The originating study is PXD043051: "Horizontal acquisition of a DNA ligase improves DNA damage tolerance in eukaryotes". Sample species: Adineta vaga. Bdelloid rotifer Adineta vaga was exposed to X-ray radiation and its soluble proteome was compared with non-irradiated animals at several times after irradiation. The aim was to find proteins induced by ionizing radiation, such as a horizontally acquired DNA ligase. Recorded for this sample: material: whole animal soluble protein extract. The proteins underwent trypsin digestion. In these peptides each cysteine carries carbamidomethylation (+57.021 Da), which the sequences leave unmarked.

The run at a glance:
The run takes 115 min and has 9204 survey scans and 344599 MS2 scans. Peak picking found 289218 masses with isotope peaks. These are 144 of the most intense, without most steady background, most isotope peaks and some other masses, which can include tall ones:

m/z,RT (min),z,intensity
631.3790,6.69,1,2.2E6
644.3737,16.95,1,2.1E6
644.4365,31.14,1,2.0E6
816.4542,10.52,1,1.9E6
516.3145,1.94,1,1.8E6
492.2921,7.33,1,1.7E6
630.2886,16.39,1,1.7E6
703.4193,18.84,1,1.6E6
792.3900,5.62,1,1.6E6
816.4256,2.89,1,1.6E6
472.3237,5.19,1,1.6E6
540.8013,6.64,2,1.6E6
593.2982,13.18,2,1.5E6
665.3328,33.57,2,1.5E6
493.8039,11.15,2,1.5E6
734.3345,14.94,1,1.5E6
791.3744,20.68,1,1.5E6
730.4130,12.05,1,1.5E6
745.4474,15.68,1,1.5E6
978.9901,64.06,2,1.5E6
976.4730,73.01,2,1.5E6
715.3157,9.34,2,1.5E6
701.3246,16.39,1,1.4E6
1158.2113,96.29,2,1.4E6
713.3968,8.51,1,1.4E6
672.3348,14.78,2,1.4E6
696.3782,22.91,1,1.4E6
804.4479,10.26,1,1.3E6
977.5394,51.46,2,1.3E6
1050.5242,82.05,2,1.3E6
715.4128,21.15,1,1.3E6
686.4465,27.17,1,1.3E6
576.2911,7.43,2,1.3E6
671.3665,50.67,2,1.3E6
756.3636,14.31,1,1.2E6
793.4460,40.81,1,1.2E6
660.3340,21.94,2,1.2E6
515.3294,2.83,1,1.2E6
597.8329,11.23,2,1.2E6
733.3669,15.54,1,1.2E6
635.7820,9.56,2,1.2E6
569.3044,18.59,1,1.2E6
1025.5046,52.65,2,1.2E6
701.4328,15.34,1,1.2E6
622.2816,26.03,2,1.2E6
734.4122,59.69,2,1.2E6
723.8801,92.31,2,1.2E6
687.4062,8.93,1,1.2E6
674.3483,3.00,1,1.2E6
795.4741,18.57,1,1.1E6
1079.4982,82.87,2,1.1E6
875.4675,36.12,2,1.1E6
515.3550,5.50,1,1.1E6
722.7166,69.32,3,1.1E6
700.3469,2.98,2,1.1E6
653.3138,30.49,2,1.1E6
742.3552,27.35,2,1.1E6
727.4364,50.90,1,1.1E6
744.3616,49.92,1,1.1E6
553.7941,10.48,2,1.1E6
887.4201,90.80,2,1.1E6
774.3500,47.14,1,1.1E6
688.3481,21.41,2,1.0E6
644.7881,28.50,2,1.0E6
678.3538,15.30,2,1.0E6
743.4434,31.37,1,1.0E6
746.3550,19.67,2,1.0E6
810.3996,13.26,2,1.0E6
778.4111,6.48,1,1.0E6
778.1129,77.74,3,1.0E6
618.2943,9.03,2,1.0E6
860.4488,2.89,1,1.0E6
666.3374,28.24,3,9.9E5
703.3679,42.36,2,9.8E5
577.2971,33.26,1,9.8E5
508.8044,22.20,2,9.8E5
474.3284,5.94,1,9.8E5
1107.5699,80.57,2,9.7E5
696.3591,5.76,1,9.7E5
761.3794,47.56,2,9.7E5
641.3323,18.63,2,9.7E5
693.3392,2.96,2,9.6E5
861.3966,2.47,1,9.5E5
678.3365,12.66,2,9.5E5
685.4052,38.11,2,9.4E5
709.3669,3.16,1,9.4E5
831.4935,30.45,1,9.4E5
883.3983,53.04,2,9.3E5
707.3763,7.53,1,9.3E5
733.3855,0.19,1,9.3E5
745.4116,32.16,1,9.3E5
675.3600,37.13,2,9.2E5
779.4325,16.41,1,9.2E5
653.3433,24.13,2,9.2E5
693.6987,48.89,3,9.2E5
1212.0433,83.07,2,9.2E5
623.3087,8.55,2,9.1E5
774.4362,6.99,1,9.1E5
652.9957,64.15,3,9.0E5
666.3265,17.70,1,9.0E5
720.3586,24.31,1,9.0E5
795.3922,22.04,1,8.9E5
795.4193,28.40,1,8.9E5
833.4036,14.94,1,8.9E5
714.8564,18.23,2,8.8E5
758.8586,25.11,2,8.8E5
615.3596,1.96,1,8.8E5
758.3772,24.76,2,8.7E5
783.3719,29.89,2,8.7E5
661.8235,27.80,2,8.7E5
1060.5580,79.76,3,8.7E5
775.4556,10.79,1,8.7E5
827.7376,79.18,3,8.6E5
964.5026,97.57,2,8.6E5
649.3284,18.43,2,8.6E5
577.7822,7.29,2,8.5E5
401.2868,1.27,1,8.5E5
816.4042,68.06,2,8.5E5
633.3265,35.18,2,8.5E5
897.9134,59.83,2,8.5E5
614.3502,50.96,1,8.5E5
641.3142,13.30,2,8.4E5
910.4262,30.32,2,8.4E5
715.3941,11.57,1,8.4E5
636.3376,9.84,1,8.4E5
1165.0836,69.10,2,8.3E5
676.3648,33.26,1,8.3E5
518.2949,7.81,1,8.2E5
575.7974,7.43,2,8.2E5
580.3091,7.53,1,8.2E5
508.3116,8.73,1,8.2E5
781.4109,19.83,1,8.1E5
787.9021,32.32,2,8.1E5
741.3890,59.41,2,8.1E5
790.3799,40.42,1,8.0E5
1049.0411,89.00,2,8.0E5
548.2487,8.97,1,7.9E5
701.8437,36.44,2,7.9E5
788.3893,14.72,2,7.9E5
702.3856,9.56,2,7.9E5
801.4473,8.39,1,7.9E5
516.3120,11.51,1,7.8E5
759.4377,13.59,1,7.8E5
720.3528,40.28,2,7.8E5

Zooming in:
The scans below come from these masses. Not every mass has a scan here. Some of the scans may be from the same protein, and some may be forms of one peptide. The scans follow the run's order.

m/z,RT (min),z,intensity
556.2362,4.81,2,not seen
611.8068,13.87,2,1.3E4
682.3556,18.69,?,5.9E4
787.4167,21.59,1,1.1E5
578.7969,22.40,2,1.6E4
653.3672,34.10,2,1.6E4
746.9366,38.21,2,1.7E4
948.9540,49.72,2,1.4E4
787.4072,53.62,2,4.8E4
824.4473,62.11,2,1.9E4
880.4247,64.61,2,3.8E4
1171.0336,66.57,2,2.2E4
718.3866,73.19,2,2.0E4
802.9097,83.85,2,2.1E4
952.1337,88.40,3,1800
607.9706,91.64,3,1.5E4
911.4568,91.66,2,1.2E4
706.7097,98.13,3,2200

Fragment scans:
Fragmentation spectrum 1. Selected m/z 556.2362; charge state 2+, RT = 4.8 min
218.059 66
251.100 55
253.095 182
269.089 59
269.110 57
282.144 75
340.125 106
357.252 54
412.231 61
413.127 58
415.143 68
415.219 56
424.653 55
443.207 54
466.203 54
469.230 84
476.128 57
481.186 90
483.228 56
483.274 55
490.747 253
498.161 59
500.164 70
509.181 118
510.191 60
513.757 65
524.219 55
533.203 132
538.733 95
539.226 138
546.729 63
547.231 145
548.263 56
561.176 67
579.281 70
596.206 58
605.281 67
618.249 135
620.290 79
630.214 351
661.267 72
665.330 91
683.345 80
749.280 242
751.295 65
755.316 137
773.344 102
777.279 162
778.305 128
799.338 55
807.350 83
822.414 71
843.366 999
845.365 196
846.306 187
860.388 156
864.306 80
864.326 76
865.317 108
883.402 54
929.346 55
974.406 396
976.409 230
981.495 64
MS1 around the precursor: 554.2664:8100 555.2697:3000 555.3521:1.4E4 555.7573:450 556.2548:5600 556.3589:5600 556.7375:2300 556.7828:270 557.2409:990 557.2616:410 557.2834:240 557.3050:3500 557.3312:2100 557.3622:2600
Fragment matches:
683.345: y_6
843.366: y_7
974.406: y_8
269.110: b_2
630.214: b_5
777.279: b_6
864.306: b_7
579.281: y_5-NH3
665.330: y_6-H2O
251.100: b_2-H2O
498.161: b_4-H2O
846.306: b_7-H2O
547.231: parent-H2O^2
509.181: int(CSNF)
Likeliest peptide: HMCSNFSTK
ID confidence: 0.99

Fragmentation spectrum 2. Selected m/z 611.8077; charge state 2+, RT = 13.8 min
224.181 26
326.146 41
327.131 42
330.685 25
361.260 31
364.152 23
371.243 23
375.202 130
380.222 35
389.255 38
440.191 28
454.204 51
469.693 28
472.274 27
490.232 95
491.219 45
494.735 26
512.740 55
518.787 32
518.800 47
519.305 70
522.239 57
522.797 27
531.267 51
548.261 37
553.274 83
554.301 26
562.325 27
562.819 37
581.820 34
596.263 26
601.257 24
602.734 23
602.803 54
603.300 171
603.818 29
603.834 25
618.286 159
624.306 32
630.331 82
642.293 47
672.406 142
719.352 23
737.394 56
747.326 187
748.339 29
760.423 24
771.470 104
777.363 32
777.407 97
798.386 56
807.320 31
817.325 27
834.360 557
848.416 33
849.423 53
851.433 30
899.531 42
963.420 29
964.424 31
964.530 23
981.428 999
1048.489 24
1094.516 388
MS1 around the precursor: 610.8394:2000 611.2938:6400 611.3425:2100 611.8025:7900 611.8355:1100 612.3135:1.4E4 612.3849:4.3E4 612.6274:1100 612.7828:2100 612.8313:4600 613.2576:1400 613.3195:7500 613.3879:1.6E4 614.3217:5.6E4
Fragment matches:
375.202: y_3
490.232: y_4
618.286: y_5
747.326: y_6
834.360: y_7
981.428: y_8
491.219: y_8^2
1094.516: y_9
389.255: b_3
848.416: b_7
1048.489: b_9
601.257: y_5-NH3
817.325: y_7-NH3
963.420: y_8-H2O
371.243: b_3-H2O
361.260: a_3
602.803: parent-H2O^2
603.300: parent-NH3^2
364.152: int(FSE)
964.424: y_8-H2O M+1
Likeliest peptide: KIFSEQDAER
ID confidence: 0.99

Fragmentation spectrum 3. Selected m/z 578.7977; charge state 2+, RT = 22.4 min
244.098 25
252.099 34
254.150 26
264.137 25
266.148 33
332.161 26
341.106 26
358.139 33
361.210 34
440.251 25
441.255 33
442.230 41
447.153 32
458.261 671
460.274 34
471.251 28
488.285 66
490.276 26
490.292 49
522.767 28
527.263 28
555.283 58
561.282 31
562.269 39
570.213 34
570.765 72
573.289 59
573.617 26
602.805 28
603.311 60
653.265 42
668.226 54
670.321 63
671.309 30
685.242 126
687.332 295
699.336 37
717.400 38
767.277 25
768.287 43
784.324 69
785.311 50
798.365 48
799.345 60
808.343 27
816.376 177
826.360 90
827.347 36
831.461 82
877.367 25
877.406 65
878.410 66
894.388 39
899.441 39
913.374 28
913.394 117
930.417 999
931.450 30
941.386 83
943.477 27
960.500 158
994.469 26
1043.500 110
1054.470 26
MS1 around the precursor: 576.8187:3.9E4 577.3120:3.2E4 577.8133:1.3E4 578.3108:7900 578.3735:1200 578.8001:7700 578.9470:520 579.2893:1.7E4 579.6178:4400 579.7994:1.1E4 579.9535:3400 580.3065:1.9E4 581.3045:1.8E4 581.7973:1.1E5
Fragment matches:
361.210: y_3
458.261: y_4
573.289: y_5
687.332: y_6
816.376: y_7
930.417: y_8
1043.500: y_9
699.336: b_6
440.251: y_4-H2O
555.283: y_5-H2O
798.365: y_7-H2O
799.345: y_7-NH3
913.394: y_8-NH3
894.388: b_8-NH3
358.139: int(NEN)
Likeliest peptide: LINENDPDVK
ID confidence: 0.99

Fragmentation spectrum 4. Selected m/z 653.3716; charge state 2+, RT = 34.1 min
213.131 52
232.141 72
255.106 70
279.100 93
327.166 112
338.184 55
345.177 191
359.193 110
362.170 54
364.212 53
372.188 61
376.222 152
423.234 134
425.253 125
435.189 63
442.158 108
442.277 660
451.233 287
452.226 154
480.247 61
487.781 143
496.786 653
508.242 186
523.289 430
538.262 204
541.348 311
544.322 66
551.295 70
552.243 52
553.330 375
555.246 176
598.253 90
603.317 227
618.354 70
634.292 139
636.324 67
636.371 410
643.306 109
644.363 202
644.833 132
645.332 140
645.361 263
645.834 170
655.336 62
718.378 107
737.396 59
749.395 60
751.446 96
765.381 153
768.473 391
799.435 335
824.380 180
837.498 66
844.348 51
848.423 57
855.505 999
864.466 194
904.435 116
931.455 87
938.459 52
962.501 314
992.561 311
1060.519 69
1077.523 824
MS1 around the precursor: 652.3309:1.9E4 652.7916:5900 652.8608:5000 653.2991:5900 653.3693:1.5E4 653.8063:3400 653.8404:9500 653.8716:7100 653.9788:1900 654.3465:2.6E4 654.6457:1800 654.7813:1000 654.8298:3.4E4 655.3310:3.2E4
Fragment matches:
232.141: y_2
442.277: y_4
541.348: y_5
768.473: y_7
855.505: y_8
992.561: y_9
496.786: y_9^2
553.330: y_10^2
451.233: b_4
538.262: b_5
765.381: b_7
864.466: b_8
425.253: y_4-NH3
751.446: y_7-NH3
376.222: y_7-NH3^2
837.498: y_8-H2O
487.781: y_9-H2O^2
544.322: y_10-H2O^2
634.292: b_6-H2O
423.234: a_4
737.396: a_7
644.363: parent-H2O^2
338.184: int(IHS)
452.226: int(IHSN)
Likeliest peptide: AEIHSNIVPIGR
ID confidence: 0.99

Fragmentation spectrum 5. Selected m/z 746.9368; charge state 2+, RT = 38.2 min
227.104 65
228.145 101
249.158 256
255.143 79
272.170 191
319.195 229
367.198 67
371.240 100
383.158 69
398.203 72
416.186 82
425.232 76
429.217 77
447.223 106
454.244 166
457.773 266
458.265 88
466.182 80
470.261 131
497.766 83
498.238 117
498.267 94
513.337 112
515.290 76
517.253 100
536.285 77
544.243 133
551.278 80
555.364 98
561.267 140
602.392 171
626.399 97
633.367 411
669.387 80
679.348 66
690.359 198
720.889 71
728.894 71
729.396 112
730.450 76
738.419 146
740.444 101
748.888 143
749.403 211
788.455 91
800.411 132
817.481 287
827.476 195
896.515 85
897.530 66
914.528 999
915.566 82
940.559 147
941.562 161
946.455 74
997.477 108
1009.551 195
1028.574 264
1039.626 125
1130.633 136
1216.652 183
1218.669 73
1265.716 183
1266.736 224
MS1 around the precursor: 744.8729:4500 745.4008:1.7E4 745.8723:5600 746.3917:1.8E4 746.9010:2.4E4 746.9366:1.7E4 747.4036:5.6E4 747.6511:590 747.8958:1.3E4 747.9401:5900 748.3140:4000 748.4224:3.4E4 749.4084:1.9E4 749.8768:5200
Fragment matches:
272.170: y_2
371.240: y_3
555.364: y_5
626.399: y_6
740.444: y_7
827.476: y_8
940.559: y_9
1039.626: y_10
1265.716: y_12
633.367: y_12^2
228.145: b_2
454.244: b_4
1009.551: b_10
255.143: y_2-NH3
536.285: b_5-NH3
425.232: b_8-H2O^2
738.419: parent-NH3^2
941.562: y_9 M+1
Likeliest peptide: ARPEVLSNAAIVPR
ID confidence: 0.99

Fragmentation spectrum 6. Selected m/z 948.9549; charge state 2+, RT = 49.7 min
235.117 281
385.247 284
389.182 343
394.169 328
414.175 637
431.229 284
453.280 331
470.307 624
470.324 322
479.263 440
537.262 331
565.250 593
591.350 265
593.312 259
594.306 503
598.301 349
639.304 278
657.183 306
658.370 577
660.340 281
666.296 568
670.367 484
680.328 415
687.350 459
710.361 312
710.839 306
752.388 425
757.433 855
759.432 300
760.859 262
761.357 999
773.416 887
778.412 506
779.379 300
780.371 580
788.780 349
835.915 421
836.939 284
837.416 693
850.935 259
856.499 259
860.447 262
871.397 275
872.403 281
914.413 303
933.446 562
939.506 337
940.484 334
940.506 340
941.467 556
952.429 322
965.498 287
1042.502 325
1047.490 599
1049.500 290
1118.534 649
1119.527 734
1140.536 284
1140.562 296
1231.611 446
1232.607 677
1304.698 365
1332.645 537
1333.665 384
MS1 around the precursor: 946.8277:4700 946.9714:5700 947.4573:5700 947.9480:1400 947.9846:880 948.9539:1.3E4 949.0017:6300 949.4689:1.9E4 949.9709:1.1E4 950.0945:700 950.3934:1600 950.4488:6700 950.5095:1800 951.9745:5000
Fragment matches:
470.307: y_4
773.416: y_7
933.446: y_8
1047.490: y_9
1118.534: y_10
1231.611: y_11
1332.645: y_12
565.250: b_5
666.296: b_6
779.379: b_7
453.280: y_4-NH3
761.357: b_7-H2O
385.247: int(VTLA)
1232.607: y_11 M+1
Likeliest peptide: AYACVTLANCSTDPVVR
ID confidence: 0.90

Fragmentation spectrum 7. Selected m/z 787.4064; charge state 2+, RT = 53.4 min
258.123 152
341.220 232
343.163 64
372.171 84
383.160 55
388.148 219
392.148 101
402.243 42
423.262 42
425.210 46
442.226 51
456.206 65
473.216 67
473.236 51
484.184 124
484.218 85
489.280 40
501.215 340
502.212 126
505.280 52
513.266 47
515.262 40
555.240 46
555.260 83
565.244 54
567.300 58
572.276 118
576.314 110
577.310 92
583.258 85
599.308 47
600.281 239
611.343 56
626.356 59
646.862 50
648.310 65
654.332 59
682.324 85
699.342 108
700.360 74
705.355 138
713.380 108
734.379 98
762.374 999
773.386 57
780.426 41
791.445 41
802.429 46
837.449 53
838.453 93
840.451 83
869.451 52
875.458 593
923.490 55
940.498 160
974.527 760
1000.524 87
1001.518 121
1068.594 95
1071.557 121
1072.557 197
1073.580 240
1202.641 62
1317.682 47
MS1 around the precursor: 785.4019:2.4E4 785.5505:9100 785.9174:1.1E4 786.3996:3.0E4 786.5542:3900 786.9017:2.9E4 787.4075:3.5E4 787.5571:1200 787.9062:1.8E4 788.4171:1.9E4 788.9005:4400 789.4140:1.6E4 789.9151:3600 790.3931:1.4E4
Fragment matches:
402.243: y_4
489.280: y_5
576.314: y_6
705.355: y_7
762.374: y_8
875.458: y_9
974.527: y_10
1073.580: y_11
1202.641: y_12
258.123: b_2
372.171: b_3
501.215: b_4
600.281: b_5
699.342: b_6
869.451: b_8
484.184: b_4-NH3
583.258: b_5-NH3
682.324: b_6-NH3
473.216: a_4
343.163: int(NEV)
442.226: int(NEVV)
Likeliest peptide: AWNEVVLGESSAGVR
ID confidence: 0.99

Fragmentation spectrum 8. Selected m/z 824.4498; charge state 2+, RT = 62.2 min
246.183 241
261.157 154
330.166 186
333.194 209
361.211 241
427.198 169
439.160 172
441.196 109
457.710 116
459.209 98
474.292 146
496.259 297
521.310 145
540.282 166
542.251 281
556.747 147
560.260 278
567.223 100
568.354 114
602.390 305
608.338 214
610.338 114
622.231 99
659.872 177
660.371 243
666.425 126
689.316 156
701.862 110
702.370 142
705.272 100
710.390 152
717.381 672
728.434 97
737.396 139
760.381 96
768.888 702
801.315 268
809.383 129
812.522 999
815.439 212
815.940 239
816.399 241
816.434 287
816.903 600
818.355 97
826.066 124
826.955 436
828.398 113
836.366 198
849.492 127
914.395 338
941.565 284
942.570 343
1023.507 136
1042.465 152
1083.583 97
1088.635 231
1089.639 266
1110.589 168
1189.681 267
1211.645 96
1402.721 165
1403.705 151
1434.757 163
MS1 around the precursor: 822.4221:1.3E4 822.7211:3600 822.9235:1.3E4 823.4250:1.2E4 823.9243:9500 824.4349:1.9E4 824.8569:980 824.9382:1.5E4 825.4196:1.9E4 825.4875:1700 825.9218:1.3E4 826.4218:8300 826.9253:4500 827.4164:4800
Fragment matches: nothing assigned
Likeliest peptide: no peptide assigned

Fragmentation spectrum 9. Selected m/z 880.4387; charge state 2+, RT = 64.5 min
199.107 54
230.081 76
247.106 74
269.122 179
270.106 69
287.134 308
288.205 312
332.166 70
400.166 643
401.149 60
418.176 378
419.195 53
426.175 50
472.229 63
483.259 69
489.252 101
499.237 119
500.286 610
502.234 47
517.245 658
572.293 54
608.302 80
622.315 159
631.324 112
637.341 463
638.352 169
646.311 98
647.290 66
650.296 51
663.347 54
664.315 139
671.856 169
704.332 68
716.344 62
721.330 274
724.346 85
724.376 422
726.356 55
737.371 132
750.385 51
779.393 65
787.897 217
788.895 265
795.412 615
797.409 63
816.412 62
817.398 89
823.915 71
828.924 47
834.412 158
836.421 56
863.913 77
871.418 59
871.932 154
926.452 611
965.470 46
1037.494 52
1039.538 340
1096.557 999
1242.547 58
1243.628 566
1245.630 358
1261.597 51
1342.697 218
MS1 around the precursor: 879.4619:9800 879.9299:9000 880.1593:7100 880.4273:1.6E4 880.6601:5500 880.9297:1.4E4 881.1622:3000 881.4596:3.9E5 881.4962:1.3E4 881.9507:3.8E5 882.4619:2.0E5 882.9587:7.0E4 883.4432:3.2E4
Fragment matches:
288.205: y_2
500.286: y_4
637.341: y_5
724.376: y_6
795.412: y_7
926.452: y_8
1039.538: y_9
1096.557: y_10
1243.628: y_11
622.315: y_11^2
1342.697: y_12
671.856: y_12^2
737.371: y_13^2
787.897: y_14^2
287.134: b_3
418.176: b_4
517.245: b_5
664.315: b_6
721.330: b_7
834.412: b_8
965.470: b_9
483.259: y_4-NH3
663.347: y_12-NH3^2
779.393: y_14-NH3^2
269.122: b_3-H2O
270.106: b_3-NH3
400.166: b_4-H2O
401.149: b_4-NH3
499.237: b_5-H2O
646.311: b_6-H2O
647.290: b_6-NH3
816.412: b_8-H2O
817.398: b_8-NH3
489.252: a_5
871.932: parent-NH3^2
332.166: int(TMV)
Likeliest peptide: NATMVFGLMASHPDVR[Methyl]
ID confidence: 0.65
Other candidates: NATMVFGLMASHPD[Methyl]VR (0.20)
These differ only in where the modification sits.

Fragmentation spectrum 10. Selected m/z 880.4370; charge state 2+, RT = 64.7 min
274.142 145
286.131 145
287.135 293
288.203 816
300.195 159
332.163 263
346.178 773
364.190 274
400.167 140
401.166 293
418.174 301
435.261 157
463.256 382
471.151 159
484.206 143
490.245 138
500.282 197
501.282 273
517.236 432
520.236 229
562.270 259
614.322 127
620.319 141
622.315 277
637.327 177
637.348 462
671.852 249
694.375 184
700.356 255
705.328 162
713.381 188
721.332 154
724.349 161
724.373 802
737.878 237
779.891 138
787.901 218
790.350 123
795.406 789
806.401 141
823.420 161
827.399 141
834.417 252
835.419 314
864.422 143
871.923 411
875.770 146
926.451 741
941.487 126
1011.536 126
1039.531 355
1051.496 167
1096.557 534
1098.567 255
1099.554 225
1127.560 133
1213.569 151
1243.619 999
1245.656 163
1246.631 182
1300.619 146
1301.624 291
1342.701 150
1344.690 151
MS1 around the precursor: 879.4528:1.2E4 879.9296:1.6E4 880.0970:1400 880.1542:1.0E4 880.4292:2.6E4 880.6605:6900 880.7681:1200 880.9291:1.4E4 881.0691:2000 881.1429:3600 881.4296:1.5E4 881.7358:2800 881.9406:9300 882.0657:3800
Fragment matches:
288.203: y_2
500.282: y_4
637.348: y_5
724.373: y_6
795.406: y_7
926.451: y_8
1039.531: y_9
1096.557: y_10
1243.619: y_11
622.315: y_11^2
1342.701: y_12
671.852: y_12^2
787.901: y_14^2
823.420: y_15^2
287.135: b_3
418.174: b_4
517.236: b_5
721.332: b_7
834.417: b_8
620.319: y_5-NH3
400.167: b_4-H2O
871.923: parent-NH3^2
332.163: int(TMV)
Likeliest peptide: NATMVFGLMASHPDVR[Methyl]
ID confidence: 0.70
Other candidates: NATMVFGLMASHPD[Methyl]VR (0.15)
These differ only in where the modification sits.

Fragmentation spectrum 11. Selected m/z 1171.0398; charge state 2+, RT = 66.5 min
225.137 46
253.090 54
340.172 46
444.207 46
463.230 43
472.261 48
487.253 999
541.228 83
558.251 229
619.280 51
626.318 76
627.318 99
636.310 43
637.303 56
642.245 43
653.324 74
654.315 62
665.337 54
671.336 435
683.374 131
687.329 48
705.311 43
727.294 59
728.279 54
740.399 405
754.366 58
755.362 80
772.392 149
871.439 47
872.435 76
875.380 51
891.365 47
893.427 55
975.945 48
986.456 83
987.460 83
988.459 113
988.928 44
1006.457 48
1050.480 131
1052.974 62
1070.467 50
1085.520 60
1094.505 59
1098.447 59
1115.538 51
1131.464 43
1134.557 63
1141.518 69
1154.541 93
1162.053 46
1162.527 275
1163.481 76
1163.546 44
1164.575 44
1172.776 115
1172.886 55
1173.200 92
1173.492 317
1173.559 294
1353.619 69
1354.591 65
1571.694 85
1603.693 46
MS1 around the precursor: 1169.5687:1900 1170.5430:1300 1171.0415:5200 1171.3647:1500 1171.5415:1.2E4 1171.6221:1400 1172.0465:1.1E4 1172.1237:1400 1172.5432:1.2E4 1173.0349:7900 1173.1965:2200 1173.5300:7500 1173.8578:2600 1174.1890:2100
Fragment matches:
487.253: y_5
683.374: y_7
740.399: y_8
871.439: y_9
986.456: y_10
1353.619: y_13
1006.457: y_19^2
444.207: b_4
558.251: b_5
671.336: b_6
772.392: b_7
988.459: b_9
541.228: b_5-NH3
653.324: b_6-H2O
654.315: b_6-NH3
754.366: b_7-H2O
755.362: b_7-NH3
1162.527: parent-NH3^2
987.460: y_10 M+1
Likeliest peptide: LESNNITTDGFYDMGPVPEGGK
ID confidence: 0.99

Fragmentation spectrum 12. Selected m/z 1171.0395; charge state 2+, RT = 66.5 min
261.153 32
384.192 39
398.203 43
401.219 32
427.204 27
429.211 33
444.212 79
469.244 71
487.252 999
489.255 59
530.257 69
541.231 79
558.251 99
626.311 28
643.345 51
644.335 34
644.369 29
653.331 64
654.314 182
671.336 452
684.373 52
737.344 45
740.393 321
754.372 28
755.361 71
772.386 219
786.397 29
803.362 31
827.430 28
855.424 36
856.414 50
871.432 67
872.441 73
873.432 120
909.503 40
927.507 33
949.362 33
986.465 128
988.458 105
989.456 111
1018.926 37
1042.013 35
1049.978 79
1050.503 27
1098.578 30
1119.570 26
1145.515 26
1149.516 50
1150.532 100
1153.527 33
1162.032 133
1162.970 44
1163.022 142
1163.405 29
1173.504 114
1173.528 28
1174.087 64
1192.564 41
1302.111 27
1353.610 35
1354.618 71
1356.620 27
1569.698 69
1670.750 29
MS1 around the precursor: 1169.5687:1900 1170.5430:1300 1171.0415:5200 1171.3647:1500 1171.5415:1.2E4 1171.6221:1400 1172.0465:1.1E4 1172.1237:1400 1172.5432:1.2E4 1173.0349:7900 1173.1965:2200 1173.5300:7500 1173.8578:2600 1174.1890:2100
The same precursor as scan 11 and at about the same time. The peaks in common include that scan's b_6, b_7, b_9, y_5, y_8, y_9, y_10 and y_13.
Fragment matches:
261.153: y_3
487.252: y_5
740.393: y_8
871.432: y_9
986.465: y_10
1149.516: y_11
1353.610: y_13
1569.698: y_15
1670.750: y_16
1049.978: y_20^2
444.212: b_4
558.251: b_5
671.336: b_6
772.386: b_7
873.432: b_8
988.458: b_9
1192.564: b_11
469.244: y_5-H2O
541.231: b_5-NH3
653.331: b_6-H2O
654.314: b_6-NH3
754.372: b_7-H2O
755.361: b_7-NH3
855.424: b_8-H2O
856.414: b_8-NH3
530.257: a_5
643.345: a_6
1162.032: parent-H2O^2
429.211: int(SNNI)
872.441: y_9 M+1
989.456: b_9 M+1
Likeliest peptide: LESNNITTDGFYDMGPVPEGGK
ID confidence: 0.99

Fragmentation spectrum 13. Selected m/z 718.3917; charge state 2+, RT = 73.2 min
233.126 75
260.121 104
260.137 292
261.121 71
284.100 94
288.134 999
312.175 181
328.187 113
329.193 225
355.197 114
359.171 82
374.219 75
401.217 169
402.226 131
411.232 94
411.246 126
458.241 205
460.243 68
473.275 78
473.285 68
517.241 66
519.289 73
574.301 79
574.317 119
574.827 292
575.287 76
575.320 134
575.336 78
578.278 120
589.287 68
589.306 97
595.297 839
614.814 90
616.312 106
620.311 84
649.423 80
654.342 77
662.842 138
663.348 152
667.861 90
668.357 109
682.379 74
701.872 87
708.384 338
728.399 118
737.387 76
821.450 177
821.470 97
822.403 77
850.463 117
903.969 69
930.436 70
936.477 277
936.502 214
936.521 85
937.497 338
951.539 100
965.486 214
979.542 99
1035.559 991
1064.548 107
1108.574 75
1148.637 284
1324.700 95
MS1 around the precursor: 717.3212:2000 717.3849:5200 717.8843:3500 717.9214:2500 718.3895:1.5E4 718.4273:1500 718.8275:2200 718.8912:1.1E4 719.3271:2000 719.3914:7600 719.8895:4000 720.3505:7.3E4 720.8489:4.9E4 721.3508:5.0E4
Fragment matches:
329.193: y_3
458.241: y_4
595.297: y_5
708.384: y_6
821.470: y_7
411.232: y_7^2
936.502: y_8
1035.559: y_9
1148.637: y_10
574.827: y_10^2
667.861: y_11^2
288.134: b_2
401.217: b_3
728.399: b_6
578.278: y_5-NH3
402.226: y_7-H2O^2
460.243: y_8-NH3^2
260.137: a_2
328.187: int(IVD)
668.357: y_11^2 M+1
Likeliest peptide: TWIVDLLHEPGR
ID confidence: 0.99

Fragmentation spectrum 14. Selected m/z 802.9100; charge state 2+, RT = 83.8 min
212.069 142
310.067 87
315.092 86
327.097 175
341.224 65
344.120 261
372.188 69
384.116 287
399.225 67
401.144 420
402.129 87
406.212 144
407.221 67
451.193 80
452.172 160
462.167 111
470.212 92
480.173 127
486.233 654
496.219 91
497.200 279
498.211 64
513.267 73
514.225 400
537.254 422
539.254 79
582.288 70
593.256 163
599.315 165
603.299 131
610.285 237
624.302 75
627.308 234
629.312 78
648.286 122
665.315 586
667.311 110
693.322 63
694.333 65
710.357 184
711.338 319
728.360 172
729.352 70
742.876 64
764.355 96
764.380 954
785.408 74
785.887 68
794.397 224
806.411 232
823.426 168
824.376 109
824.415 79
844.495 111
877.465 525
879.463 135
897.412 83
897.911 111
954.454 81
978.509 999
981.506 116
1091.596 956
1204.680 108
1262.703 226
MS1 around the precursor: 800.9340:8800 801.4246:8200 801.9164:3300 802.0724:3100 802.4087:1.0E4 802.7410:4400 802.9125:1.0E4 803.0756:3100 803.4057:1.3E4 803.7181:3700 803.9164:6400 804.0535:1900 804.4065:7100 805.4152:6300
Fragment matches:
406.212: y_3
537.254: y_4
665.315: y_5
764.380: y_6
877.465: y_7
978.509: y_8
1091.596: y_9
1204.680: y_10
344.120: b_3
401.144: b_4
514.225: b_5
627.308: b_6
728.360: b_7
648.286: y_5-NH3
212.069: b_2-NH3
327.097: b_3-NH3
384.116: b_4-NH3
496.219: b_5-H2O
497.200: b_5-NH3
610.285: b_6-NH3
710.357: b_7-H2O
711.338: b_7-NH3
823.426: b_8-H2O
824.415: b_8-NH3
486.233: a_5
599.315: a_6
794.397: parent-NH3^2
399.225: int(DGIL)
Likeliest peptide: NNDGILTIVQMMQK
ID confidence: 0.99

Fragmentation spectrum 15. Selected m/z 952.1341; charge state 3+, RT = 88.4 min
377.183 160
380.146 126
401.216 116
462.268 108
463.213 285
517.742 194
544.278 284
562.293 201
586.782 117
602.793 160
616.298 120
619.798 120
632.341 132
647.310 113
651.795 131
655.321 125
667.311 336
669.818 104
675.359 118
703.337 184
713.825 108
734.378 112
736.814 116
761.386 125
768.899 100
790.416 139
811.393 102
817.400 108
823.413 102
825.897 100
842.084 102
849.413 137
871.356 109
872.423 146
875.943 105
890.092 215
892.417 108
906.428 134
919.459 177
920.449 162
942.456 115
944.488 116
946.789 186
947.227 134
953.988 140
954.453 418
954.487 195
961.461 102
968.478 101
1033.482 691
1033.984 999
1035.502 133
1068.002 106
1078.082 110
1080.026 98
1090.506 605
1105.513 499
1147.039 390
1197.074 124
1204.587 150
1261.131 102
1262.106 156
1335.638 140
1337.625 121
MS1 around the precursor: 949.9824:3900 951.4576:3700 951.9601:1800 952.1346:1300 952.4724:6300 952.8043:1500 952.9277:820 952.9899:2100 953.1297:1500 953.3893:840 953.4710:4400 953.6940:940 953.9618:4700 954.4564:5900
Fragment matches:
667.311: y_11^2
825.897: y_14^2
968.478: y_16^2
919.459: b_8
1204.587: b_10
602.793: b_10^2
761.386: b_13^2
954.487: b_16^2
703.337: b_12-NH3^2
Likeliest peptide: KIFSEQDAERAM[Oxidation]VCLLLSENDDVR
ID confidence: 0.35

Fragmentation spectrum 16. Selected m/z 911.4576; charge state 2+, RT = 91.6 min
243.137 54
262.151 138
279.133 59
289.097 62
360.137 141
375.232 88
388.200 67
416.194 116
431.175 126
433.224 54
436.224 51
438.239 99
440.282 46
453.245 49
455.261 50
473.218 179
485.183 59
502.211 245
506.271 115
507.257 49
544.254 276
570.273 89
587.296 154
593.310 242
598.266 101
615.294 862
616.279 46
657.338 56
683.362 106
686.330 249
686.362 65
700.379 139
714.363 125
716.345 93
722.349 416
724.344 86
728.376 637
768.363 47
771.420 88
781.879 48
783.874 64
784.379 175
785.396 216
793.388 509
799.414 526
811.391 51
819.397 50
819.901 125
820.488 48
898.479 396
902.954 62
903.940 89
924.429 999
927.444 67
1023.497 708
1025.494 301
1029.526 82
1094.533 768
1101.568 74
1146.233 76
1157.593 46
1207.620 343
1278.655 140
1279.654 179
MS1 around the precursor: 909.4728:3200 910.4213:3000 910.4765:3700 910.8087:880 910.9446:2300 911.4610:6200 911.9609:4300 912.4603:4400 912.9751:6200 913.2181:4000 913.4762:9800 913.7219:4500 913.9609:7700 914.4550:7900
Fragment matches:
262.151: y_2
375.232: y_3
506.271: y_4
593.310: y_5
722.349: y_6
793.388: y_7
924.429: y_8
1023.497: y_9
1094.533: y_10
1207.620: y_11
1278.655: y_12
783.874: y_14^2
819.397: y_15^2
416.194: b_4
544.254: b_5
615.294: b_6
728.376: b_7
799.414: b_8
898.479: b_9
1029.526: b_10
598.266: b_6-NH3
388.200: a_4
587.296: a_6
700.379: a_7
771.420: a_8
289.097: int(CQ)
473.218: int(CQAL)
1279.654: y_12 M+1
Likeliest peptide: IAACQALAVMAESMLSR
ID confidence: 0.99

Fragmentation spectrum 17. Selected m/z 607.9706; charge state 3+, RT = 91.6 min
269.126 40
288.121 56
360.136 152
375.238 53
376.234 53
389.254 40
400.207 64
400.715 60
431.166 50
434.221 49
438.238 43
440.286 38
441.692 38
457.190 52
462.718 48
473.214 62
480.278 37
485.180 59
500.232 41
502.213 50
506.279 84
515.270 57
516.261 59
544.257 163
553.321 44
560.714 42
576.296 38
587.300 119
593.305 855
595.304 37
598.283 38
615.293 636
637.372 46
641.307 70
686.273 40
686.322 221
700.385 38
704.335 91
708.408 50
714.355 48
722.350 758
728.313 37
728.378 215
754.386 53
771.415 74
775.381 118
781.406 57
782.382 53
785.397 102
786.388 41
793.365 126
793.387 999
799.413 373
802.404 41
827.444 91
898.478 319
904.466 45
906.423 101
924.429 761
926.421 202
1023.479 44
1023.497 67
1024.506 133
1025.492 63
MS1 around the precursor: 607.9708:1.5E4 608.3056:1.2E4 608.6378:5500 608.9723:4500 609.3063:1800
The same neutral mass as scan 16, at another charge and at about the same time. Recurring here: that scan's b_9, y_3, y_4, y_5, y_6, y_7, y_8 and y_9.
Fragment matches:
375.238: y_3
506.279: y_4
593.305: y_5
722.350: y_6
793.387: y_7
924.429: y_8
462.718: y_8^2
1023.497: y_9
544.257: b_5
615.293: b_6
728.378: b_7
799.413: b_8
898.478: b_9
704.335: y_6-H2O
775.381: y_7-H2O
906.423: y_8-H2O
595.304: y_11-H2O^2
781.406: b_8-H2O
782.382: b_8-NH3
516.261: a_5
587.300: a_6
700.385: a_7
771.415: a_8
288.121: int(AES)
360.136: int(ACQ)
Likeliest peptide: IAACQALAVMAESMLSR
ID confidence: 0.99

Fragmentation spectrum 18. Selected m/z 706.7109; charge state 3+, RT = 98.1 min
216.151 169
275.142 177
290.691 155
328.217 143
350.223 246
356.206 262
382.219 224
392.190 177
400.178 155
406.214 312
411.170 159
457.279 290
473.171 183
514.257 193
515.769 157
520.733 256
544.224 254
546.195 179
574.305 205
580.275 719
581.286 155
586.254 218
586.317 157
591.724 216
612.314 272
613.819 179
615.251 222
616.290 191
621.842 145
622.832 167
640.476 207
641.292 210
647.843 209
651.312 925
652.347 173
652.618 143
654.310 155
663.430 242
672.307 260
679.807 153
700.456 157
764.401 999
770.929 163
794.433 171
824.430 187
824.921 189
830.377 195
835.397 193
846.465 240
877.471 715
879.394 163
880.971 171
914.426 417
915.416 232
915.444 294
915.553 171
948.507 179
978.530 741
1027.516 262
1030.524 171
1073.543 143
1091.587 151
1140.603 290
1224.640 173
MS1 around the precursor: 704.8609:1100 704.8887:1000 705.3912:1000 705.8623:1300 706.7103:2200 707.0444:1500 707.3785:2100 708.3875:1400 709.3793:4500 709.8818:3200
Fragment matches: nothing assigned
Likeliest peptide: unidentified

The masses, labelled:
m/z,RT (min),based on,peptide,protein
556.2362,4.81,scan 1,HMCSNFSTK,EDR1/CTR1/ARMC3-like peptidase-like domain-containing protein (A0A815TVZ5)
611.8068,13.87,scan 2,KIFSEQDAER,EDR1/CTR1/ARMC3-like peptidase-like domain-containing protein (A0A815TVZ5)
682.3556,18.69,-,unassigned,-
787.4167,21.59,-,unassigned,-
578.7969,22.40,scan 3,LINENDPDVK,EDR1/CTR1/ARMC3-like peptidase-like domain-containing protein (A0A815TVZ5)
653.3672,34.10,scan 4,AEIHSNIVPIGR,EDR1/CTR1/ARMC3-like peptidase-like domain-containing protein (A0A815TVZ5)
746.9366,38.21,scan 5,ARPEVLSNAAIVPR,EDR1/CTR1/ARMC3-like peptidase-like domain-containing protein (A0A815TVZ5)
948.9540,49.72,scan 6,AYACVTLANCSTDPVVR,EDR1/CTR1/ARMC3-like peptidase-like domain-containing protein (A0A815TVZ5)
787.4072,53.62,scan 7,AWNEVVLGESSAGVR,EDR1/CTR1/ARMC3-like peptidase-like domain-containing protein (A0A815TVZ5)
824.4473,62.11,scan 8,unassigned,-
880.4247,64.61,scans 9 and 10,NATMVFGLMASHPDVR[Methyl] (site uncertain),a variant or close relative of EDR1/CTR1/ARMC3-like peptidase-like domain-containing protein (A0A815TVZ5)
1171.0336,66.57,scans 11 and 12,LESNNITTDGFYDMGPVPEGGK,a variant or close relative of EDR1/CTR1/ARMC3-like peptidase-like domain-containing protein (A0A815TVZ5)
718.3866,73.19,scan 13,TWIVDLLHEPGR,EDR1/CTR1/ARMC3-like peptidase-like domain-containing protein (A0A815TVZ5)
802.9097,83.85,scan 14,NNDGILTIVQMMQK,EDR1/CTR1/ARMC3-like peptidase-like domain-containing protein (A0A815TVZ5)
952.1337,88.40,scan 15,KIFSEQDAERAM[Oxidation]VCLLLSENDDVR (only a guess),"a variant or close relative of EDR1/CTR1/ARMC3-like peptidase-like domain-containing protein (A0A815TVZ5), if the peptide is right"
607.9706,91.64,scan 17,IAACQALAVMAESMLSR,EDR1/CTR1/ARMC3-like peptidase-like domain-containing protein (A0A815TVZ5)
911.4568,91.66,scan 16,IAACQALAVMAESMLSR,EDR1/CTR1/ARMC3-like peptidase-like domain-containing protein (A0A815TVZ5)
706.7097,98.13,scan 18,unassigned,-

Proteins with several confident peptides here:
- Scans 1, 2, 3, 4, 5, 6, 7, 9, 10, 11, 12, 13, 14, 16 and 17: 12 peptides of EDR1/CTR1/ARMC3-like peptidase-like domain-containing protein (XAT740_LOCUS40237, A0A815TVZ5, Adineta ricciae) or of its close relatives. Scan 15 may belong here too.